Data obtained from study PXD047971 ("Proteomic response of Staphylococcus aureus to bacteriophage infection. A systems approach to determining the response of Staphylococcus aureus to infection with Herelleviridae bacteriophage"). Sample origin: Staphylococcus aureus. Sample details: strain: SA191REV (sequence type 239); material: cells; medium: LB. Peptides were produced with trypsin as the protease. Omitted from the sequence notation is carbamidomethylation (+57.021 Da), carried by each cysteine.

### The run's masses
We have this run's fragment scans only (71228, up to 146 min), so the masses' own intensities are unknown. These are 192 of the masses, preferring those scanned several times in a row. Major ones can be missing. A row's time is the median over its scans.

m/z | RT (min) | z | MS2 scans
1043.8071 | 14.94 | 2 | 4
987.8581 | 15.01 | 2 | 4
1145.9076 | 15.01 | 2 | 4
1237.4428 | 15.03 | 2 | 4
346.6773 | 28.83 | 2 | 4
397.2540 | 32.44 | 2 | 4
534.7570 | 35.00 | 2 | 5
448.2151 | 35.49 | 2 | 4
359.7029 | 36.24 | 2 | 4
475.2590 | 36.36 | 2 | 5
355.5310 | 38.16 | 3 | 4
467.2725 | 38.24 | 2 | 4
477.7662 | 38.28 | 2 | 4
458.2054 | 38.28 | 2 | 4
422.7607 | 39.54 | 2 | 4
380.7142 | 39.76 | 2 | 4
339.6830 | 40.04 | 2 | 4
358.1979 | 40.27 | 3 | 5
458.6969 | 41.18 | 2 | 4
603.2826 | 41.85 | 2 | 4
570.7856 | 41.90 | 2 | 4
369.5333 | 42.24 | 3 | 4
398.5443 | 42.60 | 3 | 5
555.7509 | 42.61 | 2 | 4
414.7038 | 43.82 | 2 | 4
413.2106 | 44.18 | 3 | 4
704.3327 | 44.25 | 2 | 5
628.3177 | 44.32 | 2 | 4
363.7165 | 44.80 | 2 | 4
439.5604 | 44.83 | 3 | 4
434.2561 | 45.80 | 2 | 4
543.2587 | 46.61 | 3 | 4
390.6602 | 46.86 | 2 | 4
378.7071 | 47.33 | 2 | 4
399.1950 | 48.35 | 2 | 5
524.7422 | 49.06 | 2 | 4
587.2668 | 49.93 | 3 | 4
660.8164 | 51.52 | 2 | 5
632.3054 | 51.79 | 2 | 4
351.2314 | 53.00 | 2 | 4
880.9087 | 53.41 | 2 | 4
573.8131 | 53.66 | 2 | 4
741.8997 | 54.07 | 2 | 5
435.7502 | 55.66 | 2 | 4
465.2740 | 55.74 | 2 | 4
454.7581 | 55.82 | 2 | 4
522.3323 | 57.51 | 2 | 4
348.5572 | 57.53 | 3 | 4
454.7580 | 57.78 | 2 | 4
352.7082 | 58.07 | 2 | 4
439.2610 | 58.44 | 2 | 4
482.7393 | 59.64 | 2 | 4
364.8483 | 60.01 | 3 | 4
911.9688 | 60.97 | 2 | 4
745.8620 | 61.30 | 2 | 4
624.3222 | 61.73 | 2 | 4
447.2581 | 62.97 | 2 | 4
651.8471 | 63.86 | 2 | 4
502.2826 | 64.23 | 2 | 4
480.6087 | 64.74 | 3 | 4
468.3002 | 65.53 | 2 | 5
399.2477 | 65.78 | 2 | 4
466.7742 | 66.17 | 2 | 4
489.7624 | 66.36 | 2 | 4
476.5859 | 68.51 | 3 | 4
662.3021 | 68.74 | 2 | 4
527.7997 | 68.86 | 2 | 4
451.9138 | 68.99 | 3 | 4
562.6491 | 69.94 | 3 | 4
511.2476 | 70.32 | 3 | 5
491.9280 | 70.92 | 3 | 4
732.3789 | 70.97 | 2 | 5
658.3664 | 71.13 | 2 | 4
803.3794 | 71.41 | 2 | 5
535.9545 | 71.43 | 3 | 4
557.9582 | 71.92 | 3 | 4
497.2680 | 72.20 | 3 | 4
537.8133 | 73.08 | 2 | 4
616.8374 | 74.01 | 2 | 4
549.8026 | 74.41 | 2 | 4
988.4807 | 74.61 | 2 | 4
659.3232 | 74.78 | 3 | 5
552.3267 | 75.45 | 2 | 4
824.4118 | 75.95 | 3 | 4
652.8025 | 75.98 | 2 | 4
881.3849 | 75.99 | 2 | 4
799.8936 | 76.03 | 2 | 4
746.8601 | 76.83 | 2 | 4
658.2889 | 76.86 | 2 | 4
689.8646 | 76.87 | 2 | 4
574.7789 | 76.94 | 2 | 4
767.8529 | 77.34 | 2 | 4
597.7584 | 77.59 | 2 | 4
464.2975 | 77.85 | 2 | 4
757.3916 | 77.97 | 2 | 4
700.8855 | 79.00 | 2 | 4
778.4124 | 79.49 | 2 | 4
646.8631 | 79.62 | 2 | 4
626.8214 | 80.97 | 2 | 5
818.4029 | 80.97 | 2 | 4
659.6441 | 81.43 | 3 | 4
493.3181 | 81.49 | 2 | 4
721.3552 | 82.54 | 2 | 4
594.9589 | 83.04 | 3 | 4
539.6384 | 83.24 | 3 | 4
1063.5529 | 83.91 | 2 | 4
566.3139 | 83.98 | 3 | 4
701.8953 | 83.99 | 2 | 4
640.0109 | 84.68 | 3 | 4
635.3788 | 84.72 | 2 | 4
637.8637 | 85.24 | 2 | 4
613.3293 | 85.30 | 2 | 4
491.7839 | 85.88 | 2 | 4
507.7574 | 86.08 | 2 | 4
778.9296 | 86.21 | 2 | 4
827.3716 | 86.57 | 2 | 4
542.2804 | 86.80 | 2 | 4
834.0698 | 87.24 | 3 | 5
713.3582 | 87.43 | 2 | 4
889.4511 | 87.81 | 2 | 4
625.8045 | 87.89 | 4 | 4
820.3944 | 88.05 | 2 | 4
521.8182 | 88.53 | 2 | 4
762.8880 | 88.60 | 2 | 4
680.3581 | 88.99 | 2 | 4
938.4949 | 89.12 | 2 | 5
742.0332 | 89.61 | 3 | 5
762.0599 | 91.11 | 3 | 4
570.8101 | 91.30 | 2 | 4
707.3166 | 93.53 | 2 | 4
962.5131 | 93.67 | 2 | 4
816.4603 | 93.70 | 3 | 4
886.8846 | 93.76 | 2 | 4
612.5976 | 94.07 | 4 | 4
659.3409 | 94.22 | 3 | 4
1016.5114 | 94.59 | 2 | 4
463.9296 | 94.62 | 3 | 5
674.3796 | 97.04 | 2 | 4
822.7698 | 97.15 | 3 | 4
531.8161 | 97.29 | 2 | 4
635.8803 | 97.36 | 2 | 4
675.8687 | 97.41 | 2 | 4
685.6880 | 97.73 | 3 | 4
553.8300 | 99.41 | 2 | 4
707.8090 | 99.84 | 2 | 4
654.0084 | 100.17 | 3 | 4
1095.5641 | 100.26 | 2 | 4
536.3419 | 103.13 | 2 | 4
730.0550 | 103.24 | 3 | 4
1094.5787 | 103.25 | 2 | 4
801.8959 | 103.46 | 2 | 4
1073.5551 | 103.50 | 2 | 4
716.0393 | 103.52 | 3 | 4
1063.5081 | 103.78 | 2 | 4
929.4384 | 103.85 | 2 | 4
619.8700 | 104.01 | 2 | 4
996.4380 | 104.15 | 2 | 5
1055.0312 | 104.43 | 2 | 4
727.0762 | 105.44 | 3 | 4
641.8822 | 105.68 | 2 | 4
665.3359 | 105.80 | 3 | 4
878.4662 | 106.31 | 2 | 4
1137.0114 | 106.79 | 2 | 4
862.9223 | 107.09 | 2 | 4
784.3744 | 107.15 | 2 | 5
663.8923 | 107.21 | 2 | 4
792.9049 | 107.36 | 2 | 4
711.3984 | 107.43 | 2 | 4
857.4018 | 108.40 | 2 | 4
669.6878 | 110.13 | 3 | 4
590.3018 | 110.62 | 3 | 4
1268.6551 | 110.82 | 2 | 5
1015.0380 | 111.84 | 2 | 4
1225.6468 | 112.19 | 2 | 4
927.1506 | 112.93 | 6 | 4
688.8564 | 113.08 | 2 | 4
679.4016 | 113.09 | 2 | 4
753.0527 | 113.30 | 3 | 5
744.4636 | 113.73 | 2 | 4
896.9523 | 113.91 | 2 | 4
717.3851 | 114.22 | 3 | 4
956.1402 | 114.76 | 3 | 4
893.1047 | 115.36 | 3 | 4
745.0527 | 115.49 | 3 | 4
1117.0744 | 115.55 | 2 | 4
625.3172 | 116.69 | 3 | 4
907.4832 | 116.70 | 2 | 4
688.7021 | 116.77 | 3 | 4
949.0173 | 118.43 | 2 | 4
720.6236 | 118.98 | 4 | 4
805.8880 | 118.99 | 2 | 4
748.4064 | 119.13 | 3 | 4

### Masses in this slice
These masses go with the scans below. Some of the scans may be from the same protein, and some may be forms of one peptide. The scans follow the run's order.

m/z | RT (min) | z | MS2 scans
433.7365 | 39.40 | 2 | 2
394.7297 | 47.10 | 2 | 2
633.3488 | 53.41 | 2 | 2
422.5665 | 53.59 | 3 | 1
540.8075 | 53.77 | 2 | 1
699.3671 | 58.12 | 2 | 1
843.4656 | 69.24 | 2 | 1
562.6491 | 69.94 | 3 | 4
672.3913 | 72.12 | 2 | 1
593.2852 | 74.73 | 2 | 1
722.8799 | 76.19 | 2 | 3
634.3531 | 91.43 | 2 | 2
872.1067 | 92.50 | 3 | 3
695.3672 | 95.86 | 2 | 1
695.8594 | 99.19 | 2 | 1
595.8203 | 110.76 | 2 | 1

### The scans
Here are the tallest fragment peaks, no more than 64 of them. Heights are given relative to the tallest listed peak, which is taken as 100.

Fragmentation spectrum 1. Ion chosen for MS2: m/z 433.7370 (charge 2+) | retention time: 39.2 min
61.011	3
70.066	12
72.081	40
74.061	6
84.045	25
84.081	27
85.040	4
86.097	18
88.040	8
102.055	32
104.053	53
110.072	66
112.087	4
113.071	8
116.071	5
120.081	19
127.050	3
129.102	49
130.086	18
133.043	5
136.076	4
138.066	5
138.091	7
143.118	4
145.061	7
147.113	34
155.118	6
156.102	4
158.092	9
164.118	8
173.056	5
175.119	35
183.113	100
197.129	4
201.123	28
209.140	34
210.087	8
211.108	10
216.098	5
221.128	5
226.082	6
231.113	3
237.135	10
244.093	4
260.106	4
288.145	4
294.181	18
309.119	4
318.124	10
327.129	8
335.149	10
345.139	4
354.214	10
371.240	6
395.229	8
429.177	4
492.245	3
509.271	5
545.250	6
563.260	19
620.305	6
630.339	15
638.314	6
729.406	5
Ranking:
* HVCVPVR | 0.95
From: UPF0340 protein SAV2114 (SAV2114, Q99SE4)
Fragment assignments: y1 at 175.119, y3 at 371.240, y5 at 630.339, y6 at 729.406, b2 at 237.135, y1-NH3 at 158.092, y3-NH3 at 354.214, a2 at 209.140, P immonium at 70.066, V immonium at 72.081, H immonium at 110.072, R-NH3 immonium at 112.087, C(cam) immonium at 133.043

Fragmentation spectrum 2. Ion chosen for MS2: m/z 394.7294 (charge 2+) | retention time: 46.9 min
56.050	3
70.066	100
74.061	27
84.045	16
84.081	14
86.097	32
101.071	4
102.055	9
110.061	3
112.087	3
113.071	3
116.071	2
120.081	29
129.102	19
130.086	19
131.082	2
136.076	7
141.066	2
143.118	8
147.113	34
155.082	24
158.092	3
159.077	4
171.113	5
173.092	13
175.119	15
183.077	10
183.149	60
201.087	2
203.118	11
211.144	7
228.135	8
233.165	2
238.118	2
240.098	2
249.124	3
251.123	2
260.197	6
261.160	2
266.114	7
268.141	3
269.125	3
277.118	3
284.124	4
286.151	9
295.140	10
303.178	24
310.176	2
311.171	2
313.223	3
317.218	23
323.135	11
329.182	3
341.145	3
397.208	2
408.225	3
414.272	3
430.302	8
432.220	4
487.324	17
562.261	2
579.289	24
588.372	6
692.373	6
Ranking:
* EATGLGLK | 0.95
From: Large ribosomal subunit protein bL12 (rplL, P66061)
Fragment assignments: y1 at 147.113, y2 at 260.197, y3 at 317.218, y4 at 430.302, y5 at 487.324, y6 at 588.372, b2 at 201.087, y1-H2O at 129.102, y1-NH3 at 130.086, b2-H2O at 183.077, b3-H2O at 284.124, b4-H2O at 341.145, a1 at 102.055, a2 at 173.092, int(GLG) at 228.135, int(TGLG) at 329.182, T immonium at 74.061, E-H2O immonium at 84.045, K-NH3 immonium at 84.081, L/I immonium at 86.097

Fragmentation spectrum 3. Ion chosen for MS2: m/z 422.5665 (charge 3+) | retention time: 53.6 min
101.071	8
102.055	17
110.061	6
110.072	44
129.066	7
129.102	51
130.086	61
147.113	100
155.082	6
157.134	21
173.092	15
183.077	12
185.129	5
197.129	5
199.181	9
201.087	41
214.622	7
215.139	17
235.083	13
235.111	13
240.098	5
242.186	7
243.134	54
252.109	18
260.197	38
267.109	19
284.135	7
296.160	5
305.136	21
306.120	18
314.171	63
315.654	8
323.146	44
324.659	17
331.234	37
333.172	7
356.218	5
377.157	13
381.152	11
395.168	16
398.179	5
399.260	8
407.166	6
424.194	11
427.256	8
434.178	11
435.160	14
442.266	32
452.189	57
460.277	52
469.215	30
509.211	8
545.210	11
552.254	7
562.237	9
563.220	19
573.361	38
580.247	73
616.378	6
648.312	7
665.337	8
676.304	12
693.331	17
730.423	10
Ranking:
* ANHEQIIEAIK | 0.99
From: Large ribosomal subunit protein bL12 (rplL, P66061)
Fragment assignments: y1 at 147.113, y2 at 260.197, y3 at 331.234, y4 at 460.277, y5 at 573.361, b3 at 323.146, b4 at 452.189, b5 at 580.247, b6 at 693.331, y1-H2O at 129.102, y1-NH3 at 130.086, y2-H2O at 242.186, y4-H2O at 442.266, b3-H2O at 305.136, b3-NH3 at 306.120, b4-H2O at 434.178, b4-NH3 at 435.160, b5-H2O at 562.237, b5-NH3 at 563.220, b6-NH3 at 676.304, a4 at 424.194, a5 at 552.254, a6 at 665.337, int(AI-CO) at 157.134, int(EA-CO) at 173.092, int(EA-H2O) at 183.077, int(AI) at 185.129, int(EA) at 201.087, int(IE-CO) at 215.139, int(IE) at 243.134, int(NH) at 252.109, int(HE) at 267.109, int(IEA-H2O) at 296.160, int(IEA) at 314.171, int(IIE) at 356.218, int(HEQ-H2O) at 377.157, int(NHE) at 381.152, int(HEQ) at 395.168, int(IIEA) at 427.256, int(NHEQ) at 509.211, Q immonium at 101.071, E immonium at 102.055, H immonium at 110.072

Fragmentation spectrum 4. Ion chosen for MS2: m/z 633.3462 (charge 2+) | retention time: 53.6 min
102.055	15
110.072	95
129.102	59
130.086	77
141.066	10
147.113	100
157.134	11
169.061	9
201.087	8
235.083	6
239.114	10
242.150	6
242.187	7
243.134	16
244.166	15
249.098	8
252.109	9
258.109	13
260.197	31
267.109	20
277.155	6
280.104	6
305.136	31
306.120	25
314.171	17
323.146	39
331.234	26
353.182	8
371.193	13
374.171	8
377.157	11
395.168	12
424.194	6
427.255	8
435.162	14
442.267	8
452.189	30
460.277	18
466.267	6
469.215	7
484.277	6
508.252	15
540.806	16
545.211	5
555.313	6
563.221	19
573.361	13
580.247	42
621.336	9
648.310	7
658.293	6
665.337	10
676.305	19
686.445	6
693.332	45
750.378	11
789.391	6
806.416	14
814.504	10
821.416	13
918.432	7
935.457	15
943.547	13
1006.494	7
Same neutral mass as scan 3, in a different charge state and at about the same time. Recurring here: that scan's b4, b5, b6, y1, y2, y3, y4 and y5.
Ranking:
* ANHEQIIEAIK | 0.99
From: Large ribosomal subunit protein bL12 (rplL, P66061)
Fragment assignments: y1 at 147.113, y2 at 260.197, y3 at 331.234, y4 at 460.277, y5 at 573.361, y6 at 686.445, y7 at 814.504, y8 at 943.547, y9++ at 540.806, b3 at 323.146, b4 at 452.189, b5 at 580.247, b6 at 693.332, b7 at 806.416, b8 at 935.457, b9 at 1006.494, y1-H2O at 129.102, y1-NH3 at 130.086, y2-H2O at 242.187, y4-H2O at 442.267, b2-NH3 at 169.061, b3-H2O at 305.136, b3-NH3 at 306.120, b4-NH3 at 435.162, b5-NH3 at 563.221, b6-NH3 at 676.305, b7-NH3 at 789.391, b8-NH3 at 918.432, a4 at 424.194, a6 at 665.337, int(EA) at 201.087, int(HE-CO) at 239.114, int(QI) at 242.150, int(IE) at 243.134, int(HE-H2O) at 249.098, int(NH) at 252.109, int(EQ) at 258.109, int(HE) at 267.109, int(IEA) at 314.171, int(EQI-H2O) at 353.182, int(EQI) at 371.193, int(HEQ-H2O) at 377.157, int(HEQ) at 395.168, int(IIEA) at 427.255, int(EQII) at 484.277, int(HEQI) at 508.252, E immonium at 102.055, H immonium at 110.072

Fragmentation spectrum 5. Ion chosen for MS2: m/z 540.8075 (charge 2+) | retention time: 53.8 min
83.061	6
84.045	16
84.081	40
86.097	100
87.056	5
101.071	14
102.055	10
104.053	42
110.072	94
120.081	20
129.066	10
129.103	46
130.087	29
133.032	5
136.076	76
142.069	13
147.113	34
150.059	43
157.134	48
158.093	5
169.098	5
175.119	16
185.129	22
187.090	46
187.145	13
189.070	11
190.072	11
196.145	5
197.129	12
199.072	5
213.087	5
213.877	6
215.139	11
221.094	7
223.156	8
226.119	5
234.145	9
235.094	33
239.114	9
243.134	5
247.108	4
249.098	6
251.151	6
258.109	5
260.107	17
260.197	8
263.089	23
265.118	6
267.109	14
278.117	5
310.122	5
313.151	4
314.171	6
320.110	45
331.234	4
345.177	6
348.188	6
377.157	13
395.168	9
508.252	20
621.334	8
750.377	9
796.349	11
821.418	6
Relative to scan 3, this peptide measures about 185.08 Da lighter. The peaks in common include that scan's y1, y2 and y3. Shifted by that mass: that scan's b4 to 267.109 (b2 here), b5 to 395.168 (b3 here), b6 to 508.252 (b4 here).
Ranking:
* HEQIIEAIK | 0.99
From: Large ribosomal subunit protein bL12 (rplL, P66061)
Fragment assignments: y1 at 147.113, y2 at 260.197, y3 at 331.234, b2 at 267.109, b3 at 395.168, b4 at 508.252, b5 at 621.334, b6 at 750.377, b7 at 821.418, y1-H2O at 129.103, y1-NH3 at 130.087, b2-H2O at 249.098, b3-H2O at 377.157, a2 at 239.114, int(IEA) at 314.171, E-H2O immonium at 84.045, K-NH3 immonium at 84.081, L/I immonium at 86.097, Q immonium at 101.071, E immonium at 102.055, H immonium at 110.072

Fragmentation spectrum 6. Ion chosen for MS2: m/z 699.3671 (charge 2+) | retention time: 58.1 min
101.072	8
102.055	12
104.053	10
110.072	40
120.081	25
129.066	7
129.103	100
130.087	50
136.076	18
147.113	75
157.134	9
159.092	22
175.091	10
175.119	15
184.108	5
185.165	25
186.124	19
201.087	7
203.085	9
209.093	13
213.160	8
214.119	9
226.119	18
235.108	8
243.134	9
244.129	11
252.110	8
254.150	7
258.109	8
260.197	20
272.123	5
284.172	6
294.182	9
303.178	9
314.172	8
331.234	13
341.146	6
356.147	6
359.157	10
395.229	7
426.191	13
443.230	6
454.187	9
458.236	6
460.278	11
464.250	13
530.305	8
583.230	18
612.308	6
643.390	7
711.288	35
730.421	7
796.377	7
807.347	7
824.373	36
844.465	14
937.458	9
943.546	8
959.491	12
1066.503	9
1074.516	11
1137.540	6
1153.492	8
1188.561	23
Ranking:
* MANHEQIIEAIK as its M+1 isotope | 0.99
From: Large ribosomal subunit protein bL12 (rplL, P66061)
Fragment assignments: y1 at 147.113, y2 at 260.197, y3 at 331.234, y4 at 460.278, y8 at 943.546, b2 at 203.085, b4 at 454.187, b5 at 583.230, b6 at 711.288, b6++ at 356.147, b7 at 824.373, b8 at 937.458, b9 at 1066.503, b10 at 1137.540, y1-H2O at 129.103, y1-NH3 at 130.087, b7-NH3 at 807.347, a2 at 175.091, a4 at 426.191, a7 at 796.377, int(EA) at 201.087, int(IE) at 243.134, int(NH) at 252.110, int(EQ) at 258.109, int(IEA) at 314.172, Q immonium at 101.072, E immonium at 102.055, M immonium at 104.053, H immonium at 110.072

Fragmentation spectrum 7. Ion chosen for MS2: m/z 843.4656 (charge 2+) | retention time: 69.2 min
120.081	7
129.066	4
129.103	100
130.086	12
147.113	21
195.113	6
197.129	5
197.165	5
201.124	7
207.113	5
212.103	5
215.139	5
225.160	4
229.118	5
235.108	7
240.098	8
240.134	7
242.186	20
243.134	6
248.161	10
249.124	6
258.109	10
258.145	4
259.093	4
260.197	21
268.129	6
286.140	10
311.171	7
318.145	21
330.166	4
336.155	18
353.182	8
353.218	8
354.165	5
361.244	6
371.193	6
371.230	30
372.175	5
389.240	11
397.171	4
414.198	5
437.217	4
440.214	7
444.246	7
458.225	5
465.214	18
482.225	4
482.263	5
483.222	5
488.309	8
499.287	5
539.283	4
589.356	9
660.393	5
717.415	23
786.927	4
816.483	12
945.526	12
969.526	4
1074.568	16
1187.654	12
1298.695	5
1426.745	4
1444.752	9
Ranking:
* LKEQLEEVGATVELK | 0.99
From: Large ribosomal subunit protein bL12 (rplL, P66061)
Fragment assignments: y1 at 147.113, y2 at 260.197, y3 at 389.240, y4 at 488.309, y5 at 589.356, y6 at 660.393, y7 at 717.415, y8 at 816.483, y9 at 945.526, y10 at 1074.568, y11 at 1187.654, y13 at 1444.752, y14++ at 786.927, b2 at 242.186, b3 at 371.230, b4 at 499.287, b8 at 969.526, b13 at 1426.745, y1-H2O at 129.103, y1-NH3 at 130.086, y12-NH3 at 1298.695, b2-NH3 at 225.160, b3-H2O at 353.218, b4-NH3 at 482.263, int(GA) at 129.066, int(TV) at 201.124, int(LE-CO) at 215.139, int(EV) at 229.118, int(EQ-H2O) at 240.098, int(KE-H2O) at 240.134, int(LE) at 243.134, int(EQ) at 258.109, int(KE) at 258.145, int(EE) at 259.093, int(EVG-H2O) at 268.129, int(EVG) at 286.140, int(TVE) at 330.166, int(EQL-H2O) at 353.182, int(LEE-H2O) at 354.165, int(EQL) at 371.193, int(LEE) at 372.175

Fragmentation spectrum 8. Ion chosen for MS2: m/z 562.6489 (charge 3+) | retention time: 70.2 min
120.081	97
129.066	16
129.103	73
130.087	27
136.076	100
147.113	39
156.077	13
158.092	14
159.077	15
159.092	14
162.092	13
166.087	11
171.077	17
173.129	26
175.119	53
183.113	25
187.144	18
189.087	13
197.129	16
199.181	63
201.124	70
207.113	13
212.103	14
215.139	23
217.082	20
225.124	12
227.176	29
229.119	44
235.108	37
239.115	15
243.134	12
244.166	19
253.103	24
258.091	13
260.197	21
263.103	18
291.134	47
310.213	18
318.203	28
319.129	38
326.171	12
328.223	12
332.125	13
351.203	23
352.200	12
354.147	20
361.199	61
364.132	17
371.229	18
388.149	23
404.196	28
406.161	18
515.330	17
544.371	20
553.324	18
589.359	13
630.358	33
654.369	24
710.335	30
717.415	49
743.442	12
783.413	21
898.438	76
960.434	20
The same neutral mass as scan 7, in a different charge state. Shared peaks include scan 7's b3, y1, y2, y5 and y7.
Ranking:
* LKEQLEEVGATVELK | 0.90
From: Large ribosomal subunit protein bL12 (rplL, P66061)
Fragment assignments: y1 at 147.113, y2 at 260.197, y5 at 589.359, y7 at 717.415, b3 at 371.229, y1-H2O at 129.103, y1-NH3 at 130.087

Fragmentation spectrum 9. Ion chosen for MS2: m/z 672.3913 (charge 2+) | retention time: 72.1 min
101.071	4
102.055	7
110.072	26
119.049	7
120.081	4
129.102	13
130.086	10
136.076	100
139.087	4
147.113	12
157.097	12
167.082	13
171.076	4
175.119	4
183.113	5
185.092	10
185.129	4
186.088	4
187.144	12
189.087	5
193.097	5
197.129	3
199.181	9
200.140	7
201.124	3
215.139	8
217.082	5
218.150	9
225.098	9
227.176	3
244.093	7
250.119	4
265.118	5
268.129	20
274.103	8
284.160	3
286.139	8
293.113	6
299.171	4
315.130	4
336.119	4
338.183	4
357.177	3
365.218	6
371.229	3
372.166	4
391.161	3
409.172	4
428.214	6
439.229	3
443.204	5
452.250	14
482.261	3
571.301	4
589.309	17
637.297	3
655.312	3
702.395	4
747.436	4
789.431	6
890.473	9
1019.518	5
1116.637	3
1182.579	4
Ranking:
* QVGQAIVTIATSR | 0.15
* KAIRAVTNSEVR | 0.10
* anything else | 0.75
The fragments do not clearly separate these candidates.
From: UPF0340 protein SAV2114 (SAV2114, Q99SE4), if the peptide is right
Fragment assignments for the first candidate: y1 at 175.119, y7 at 747.436, y11 at 1116.637, y7-H2O++ at 365.218, b3-NH3 at 268.129, a1 at 101.071, a2 at 200.140

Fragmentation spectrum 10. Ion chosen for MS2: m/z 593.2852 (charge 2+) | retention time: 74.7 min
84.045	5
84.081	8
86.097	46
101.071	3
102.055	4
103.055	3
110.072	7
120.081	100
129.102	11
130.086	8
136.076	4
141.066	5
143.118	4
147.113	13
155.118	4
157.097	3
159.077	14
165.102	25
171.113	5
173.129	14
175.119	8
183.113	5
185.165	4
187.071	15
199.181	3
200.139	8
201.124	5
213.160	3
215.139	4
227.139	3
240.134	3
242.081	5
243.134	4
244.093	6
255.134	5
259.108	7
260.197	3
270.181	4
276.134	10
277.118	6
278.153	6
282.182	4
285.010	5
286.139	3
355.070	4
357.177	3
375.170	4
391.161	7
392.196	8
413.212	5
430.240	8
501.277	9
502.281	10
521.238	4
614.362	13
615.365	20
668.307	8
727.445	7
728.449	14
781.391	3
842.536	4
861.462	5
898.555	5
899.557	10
Ranking:
* FQELFENMK | 0.99
From: DUF4176 domain-containing protein (esaC_2, A0A0D6GRX1)
Fragment assignments: y1 at 147.113, y2 at 278.153, y3 at 392.196, y4 at 521.238, y5 at 668.307, y6 at 781.391, b2 at 276.134, y1-H2O at 129.102, y1-NH3 at 130.086, y3-NH3 at 375.170, b2-NH3 at 259.108, int(FEN) at 391.161, E-H2O immonium at 84.045, K-NH3 immonium at 84.081, L/I immonium at 86.097, Q immonium at 101.071, E immonium at 102.055, F immonium at 120.081

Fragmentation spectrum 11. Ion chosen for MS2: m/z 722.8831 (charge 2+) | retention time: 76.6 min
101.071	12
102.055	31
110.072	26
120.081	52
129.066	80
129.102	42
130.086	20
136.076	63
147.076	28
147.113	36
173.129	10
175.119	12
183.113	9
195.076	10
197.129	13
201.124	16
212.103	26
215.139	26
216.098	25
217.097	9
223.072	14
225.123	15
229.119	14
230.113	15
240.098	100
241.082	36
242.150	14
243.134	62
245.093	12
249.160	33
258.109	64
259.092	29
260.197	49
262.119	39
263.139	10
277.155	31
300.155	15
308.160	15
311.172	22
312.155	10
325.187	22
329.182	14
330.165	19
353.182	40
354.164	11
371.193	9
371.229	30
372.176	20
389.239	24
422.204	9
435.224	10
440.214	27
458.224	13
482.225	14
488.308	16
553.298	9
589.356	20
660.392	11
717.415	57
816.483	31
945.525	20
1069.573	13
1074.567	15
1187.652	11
Against scan 7, this peptide measures about 241.16 Da lighter. Recurring here: scan 7's y4, y5, y6, y7, y8, y9, y10 and y11.
Ranking:
* EQLEEVGATVELK | 0.99
From: Large ribosomal subunit protein bL12 (rplL, P66061)
Fragment assignments: y1 at 147.113, y2 at 260.197, y3 at 389.239, y4 at 488.308, y5 at 589.356, y6 at 660.392, y7 at 717.415, y8 at 816.483, y9 at 945.525, y10 at 1074.567, y11 at 1187.652, b2 at 258.109, b3 at 371.193, y1-H2O at 129.102, y1-NH3 at 130.086, y3-H2O at 371.229, b2-H2O at 240.098, b2-NH3 at 241.082, b3-H2O at 353.182, b3-NH3 at 354.164, b4-H2O at 482.225, a1 at 102.055, a2 at 230.113, int(GA) at 129.066, int(TV-CO) at 173.129, int(TV-H2O) at 183.113, int(TV) at 201.124, int(LE-CO) at 215.139, int(LE-H2O) at 225.123, int(EV) at 229.119, int(QL) at 242.150, int(LE) at 243.134, int(EE) at 259.092, int(TVE-H2O) at 312.155, int(VGAT) at 329.182, int(TVE) at 330.165, int(LEE) at 372.176, Q immonium at 101.071

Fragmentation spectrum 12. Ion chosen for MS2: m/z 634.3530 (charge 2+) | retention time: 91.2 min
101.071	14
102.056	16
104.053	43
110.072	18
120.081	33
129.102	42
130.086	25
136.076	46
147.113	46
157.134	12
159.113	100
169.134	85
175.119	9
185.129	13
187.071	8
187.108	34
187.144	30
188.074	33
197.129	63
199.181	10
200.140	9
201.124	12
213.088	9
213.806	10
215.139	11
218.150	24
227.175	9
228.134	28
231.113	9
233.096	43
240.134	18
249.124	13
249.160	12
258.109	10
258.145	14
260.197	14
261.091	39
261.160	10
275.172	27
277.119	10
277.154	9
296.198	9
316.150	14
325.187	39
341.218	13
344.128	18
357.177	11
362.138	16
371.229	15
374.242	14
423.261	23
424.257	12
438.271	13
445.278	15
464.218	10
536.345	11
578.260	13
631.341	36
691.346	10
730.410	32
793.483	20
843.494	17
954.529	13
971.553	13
Ranking:
* METIGSIIYLK | 0.99
From: DUF4176 domain-containing protein (esaC_2, A0A0D6GRX1)
Fragment assignments: y1 at 147.113, y2 at 260.197, y3 at 423.261, y4 at 536.345, y7 at 793.483, b2 at 261.091, b3 at 362.138, y1-H2O at 129.102, y1-NH3 at 130.086, y8-NH3++ at 445.278, b3-H2O at 344.128, a2 at 233.096, int(IGS-H2O) at 240.134, int(IGS) at 258.145, int(IGSI) at 371.229, E immonium at 102.056, M immonium at 104.053, Y immonium at 136.076
Further peaks fit a co-eluting peptide: SVEFLLNMDAK, 2+, precursor 633.82. Ions: b2 at 187.108, y2 at 218.150, b3 at 316.150, y4 at 464.218, y5 at 578.260, y6 at 691.346

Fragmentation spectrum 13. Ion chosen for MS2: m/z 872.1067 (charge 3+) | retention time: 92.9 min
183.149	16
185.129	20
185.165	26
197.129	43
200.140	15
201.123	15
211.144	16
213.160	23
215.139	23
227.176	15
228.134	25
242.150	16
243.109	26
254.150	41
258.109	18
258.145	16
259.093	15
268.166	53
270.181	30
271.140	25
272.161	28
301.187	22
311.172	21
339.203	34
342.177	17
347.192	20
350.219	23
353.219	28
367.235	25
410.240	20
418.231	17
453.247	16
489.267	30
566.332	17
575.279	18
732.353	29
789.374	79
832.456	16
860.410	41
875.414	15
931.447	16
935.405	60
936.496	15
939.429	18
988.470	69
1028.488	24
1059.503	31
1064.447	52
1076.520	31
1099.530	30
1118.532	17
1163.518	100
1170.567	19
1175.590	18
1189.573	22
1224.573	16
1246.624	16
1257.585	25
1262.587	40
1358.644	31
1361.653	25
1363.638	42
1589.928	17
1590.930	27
Ranking:
* AIEEEFGVTAAAPVAVAGAAGGADAAAEK | 0.90
From: Large ribosomal subunit protein bL12 (rplL, P66061)
Fragment assignments: y3 at 347.192, y4 at 418.231, y5 at 489.267, y8 at 732.353, y9 at 789.374, y10 at 860.410, y11 at 931.447, y12 at 988.470, y13 at 1059.503, b2 at 185.129, b8 at 875.414, b11 at 1118.532, b12 at 1189.573, y2-H2O at 258.145, int(VAG) at 228.134, int(AVA) at 242.150, int(VTA-H2O) at 254.150, int(ADA) at 258.109, int(APV) at 268.166, int(VAV) at 270.181, int(AGAA) at 271.140, int(VTA) at 272.161, int(AAAP) at 311.172, int(AAPV) at 339.203, int(PVAV) at 367.235

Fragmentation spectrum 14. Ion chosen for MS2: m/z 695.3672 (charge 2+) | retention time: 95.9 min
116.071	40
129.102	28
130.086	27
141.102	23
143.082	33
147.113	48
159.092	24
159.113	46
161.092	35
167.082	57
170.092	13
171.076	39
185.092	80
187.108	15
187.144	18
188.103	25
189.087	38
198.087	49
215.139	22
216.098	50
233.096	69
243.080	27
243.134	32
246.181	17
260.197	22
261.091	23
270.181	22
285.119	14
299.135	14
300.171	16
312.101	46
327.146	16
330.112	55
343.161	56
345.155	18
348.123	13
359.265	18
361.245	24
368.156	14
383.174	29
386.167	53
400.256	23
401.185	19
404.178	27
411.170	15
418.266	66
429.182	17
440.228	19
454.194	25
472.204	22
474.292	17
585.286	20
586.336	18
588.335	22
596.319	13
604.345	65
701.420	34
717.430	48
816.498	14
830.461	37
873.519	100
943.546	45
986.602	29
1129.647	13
Ranking:
* EMSVLELNDLVK | 0.99
From: Large ribosomal subunit protein bL12 (rplL, P66061)
Fragment assignments: y1 at 147.113, y2 at 246.181, y3 at 359.265, y4 at 474.292, y5 at 588.335, y6 at 701.420, y7 at 830.461, y8 at 943.546, y10 at 1129.647, b2 at 261.091, b3 at 348.123, y1-H2O at 129.102, y1-NH3 at 130.086, b2-H2O at 243.080, b3-H2O at 330.112, b4-H2O at 429.182, a2 at 233.096, int(LND) at 343.161, int(ELND) at 472.204

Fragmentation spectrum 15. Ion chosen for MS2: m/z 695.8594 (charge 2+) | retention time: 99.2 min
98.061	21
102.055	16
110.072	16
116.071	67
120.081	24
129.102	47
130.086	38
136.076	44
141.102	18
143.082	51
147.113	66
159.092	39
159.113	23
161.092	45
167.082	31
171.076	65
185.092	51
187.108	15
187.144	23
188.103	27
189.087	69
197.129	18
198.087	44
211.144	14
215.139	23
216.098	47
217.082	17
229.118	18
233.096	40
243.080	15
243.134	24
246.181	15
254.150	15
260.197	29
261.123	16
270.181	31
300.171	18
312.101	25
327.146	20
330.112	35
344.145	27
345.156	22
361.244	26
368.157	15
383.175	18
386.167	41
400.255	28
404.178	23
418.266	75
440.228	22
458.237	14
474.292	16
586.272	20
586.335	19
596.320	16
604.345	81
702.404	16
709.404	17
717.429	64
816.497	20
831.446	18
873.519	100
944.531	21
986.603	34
Against scan 14, the neutral mass is about 0.98 Da heavier. The peaks in common include scan 14's y1, y2 and y4. Moved by the same mass: that scan's y6 to 702.404, y7 to 831.446, y8 to 944.531.
Ranking:
* EMSVLELN[Deamidated]DLVK | 0.90
From: Large ribosomal subunit protein bL12 (rplL, P66061)
Fragment assignments: y1 at 147.113, y2 at 246.181, y4 at 474.292, y6 at 702.404, y7 at 831.446, y8 at 944.531, y1-H2O at 129.102, y1-NH3 at 130.086, b2-H2O at 243.080, b3-H2O at 330.112, a1 at 102.055, a2 at 233.096

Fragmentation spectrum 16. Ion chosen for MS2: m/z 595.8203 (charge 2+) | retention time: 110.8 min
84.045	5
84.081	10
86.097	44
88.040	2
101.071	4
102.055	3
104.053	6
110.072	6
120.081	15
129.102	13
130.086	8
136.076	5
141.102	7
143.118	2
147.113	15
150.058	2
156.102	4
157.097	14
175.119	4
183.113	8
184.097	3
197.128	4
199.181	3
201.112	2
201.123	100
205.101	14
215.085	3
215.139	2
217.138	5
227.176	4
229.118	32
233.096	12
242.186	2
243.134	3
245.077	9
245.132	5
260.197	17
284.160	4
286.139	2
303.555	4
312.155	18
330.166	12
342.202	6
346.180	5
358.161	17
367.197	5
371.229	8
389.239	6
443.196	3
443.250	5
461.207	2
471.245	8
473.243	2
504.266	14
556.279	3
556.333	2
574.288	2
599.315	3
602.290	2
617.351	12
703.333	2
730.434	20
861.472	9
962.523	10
Ranking:
* DLTMLLDELK | 0.99
From: UPF0340 protein SAV2114 (SAV2114, Q99SE4)
Fragment assignments: y1 at 147.113, y2 at 260.197, y3 at 389.239, y4 at 504.266, y5 at 617.351, y6 at 730.434, y7 at 861.472, y8 at 962.523, b2 at 229.118, b3 at 330.166, b4 at 461.207, b5 at 574.288, y1-H2O at 129.102, y1-NH3 at 130.086, y2-H2O at 242.186, y3-H2O at 371.229, b3-H2O at 312.155, b4-H2O at 443.196, b5-H2O at 556.279, a1 at 88.040, a2 at 201.123, int(LT-H2O) at 197.128, int(LL-CO) at 199.181, int(TM-CO) at 205.101, int(TM-H2O) at 215.085, int(LT) at 215.139, int(ML-CO) at 217.138, int(LL) at 227.176, int(TM) at 233.096, int(EL) at 243.134, int(DE) at 245.077, int(ML) at 245.132, int(LLD) at 342.202, int(LTM) at 346.180, int(LDE) at 358.161, int(LLDE) at 471.245, int(MLLD) at 473.243, E-H2O immonium at 84.045, K-NH3 immonium at 84.081, L/I immonium at 86.097, E immonium at 102.055, M immonium at 104.053

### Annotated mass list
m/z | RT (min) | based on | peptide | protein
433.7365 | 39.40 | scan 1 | HVCVPVR | SAV2114
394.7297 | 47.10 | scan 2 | EATGLGLK | rplL
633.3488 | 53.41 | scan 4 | ANHEQIIEAIK | rplL
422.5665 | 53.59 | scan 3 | ANHEQIIEAIK | rplL
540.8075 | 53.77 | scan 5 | HEQIIEAIK | rplL
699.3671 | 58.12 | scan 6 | MANHEQIIEAIK as its M+1 isotope | rplL
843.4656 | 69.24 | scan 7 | LKEQLEEVGATVELK | rplL
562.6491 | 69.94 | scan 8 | LKEQLEEVGATVELK | rplL
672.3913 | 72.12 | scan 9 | QVGQAIVTIATSR (only a guess) | SAV2114, if the peptide is right
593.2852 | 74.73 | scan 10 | FQELFENMK | DUF4176 domain-containing protein (A0A0D6GRX1)
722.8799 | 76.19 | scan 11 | EQLEEVGATVELK | rplL
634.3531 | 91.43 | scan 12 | METIGSIIYLK | DUF4176 domain-containing protein (A0A0D6GRX1)
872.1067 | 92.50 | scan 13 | AIEEEFGVTAAAPVAVAGAAGGADAAAEK | rplL
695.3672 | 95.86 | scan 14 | EMSVLELNDLVK | rplL
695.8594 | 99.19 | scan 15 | EMSVLELN[Deamidated]DLVK | rplL
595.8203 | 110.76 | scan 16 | DLTMLLDELK | SAV2114

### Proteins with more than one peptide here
- Scans 1 and 16: 2 peptides of UPF0340 protein SAV2114 (SAV2114, Q99SE4). These scans cover residues 3-12 and 139-145 of its 174 residues. Scan 9 may belong here too.
- Scans 2, 3, 4, 5, 6, 7, 8, 11, 13, 14 and 15: 8 peptides of Large ribosomal subunit protein bL12 (rplL, P66061). These scans cover residues 1-53, 76-83 and 108-122 of its 122 residues.
- Scans 10 and 12: 2 peptides of DUF4176 domain-containing protein (esaC_2, A0A0D6GRX1). These scans cover residues 1-11 and 75-83 of its 98 residues.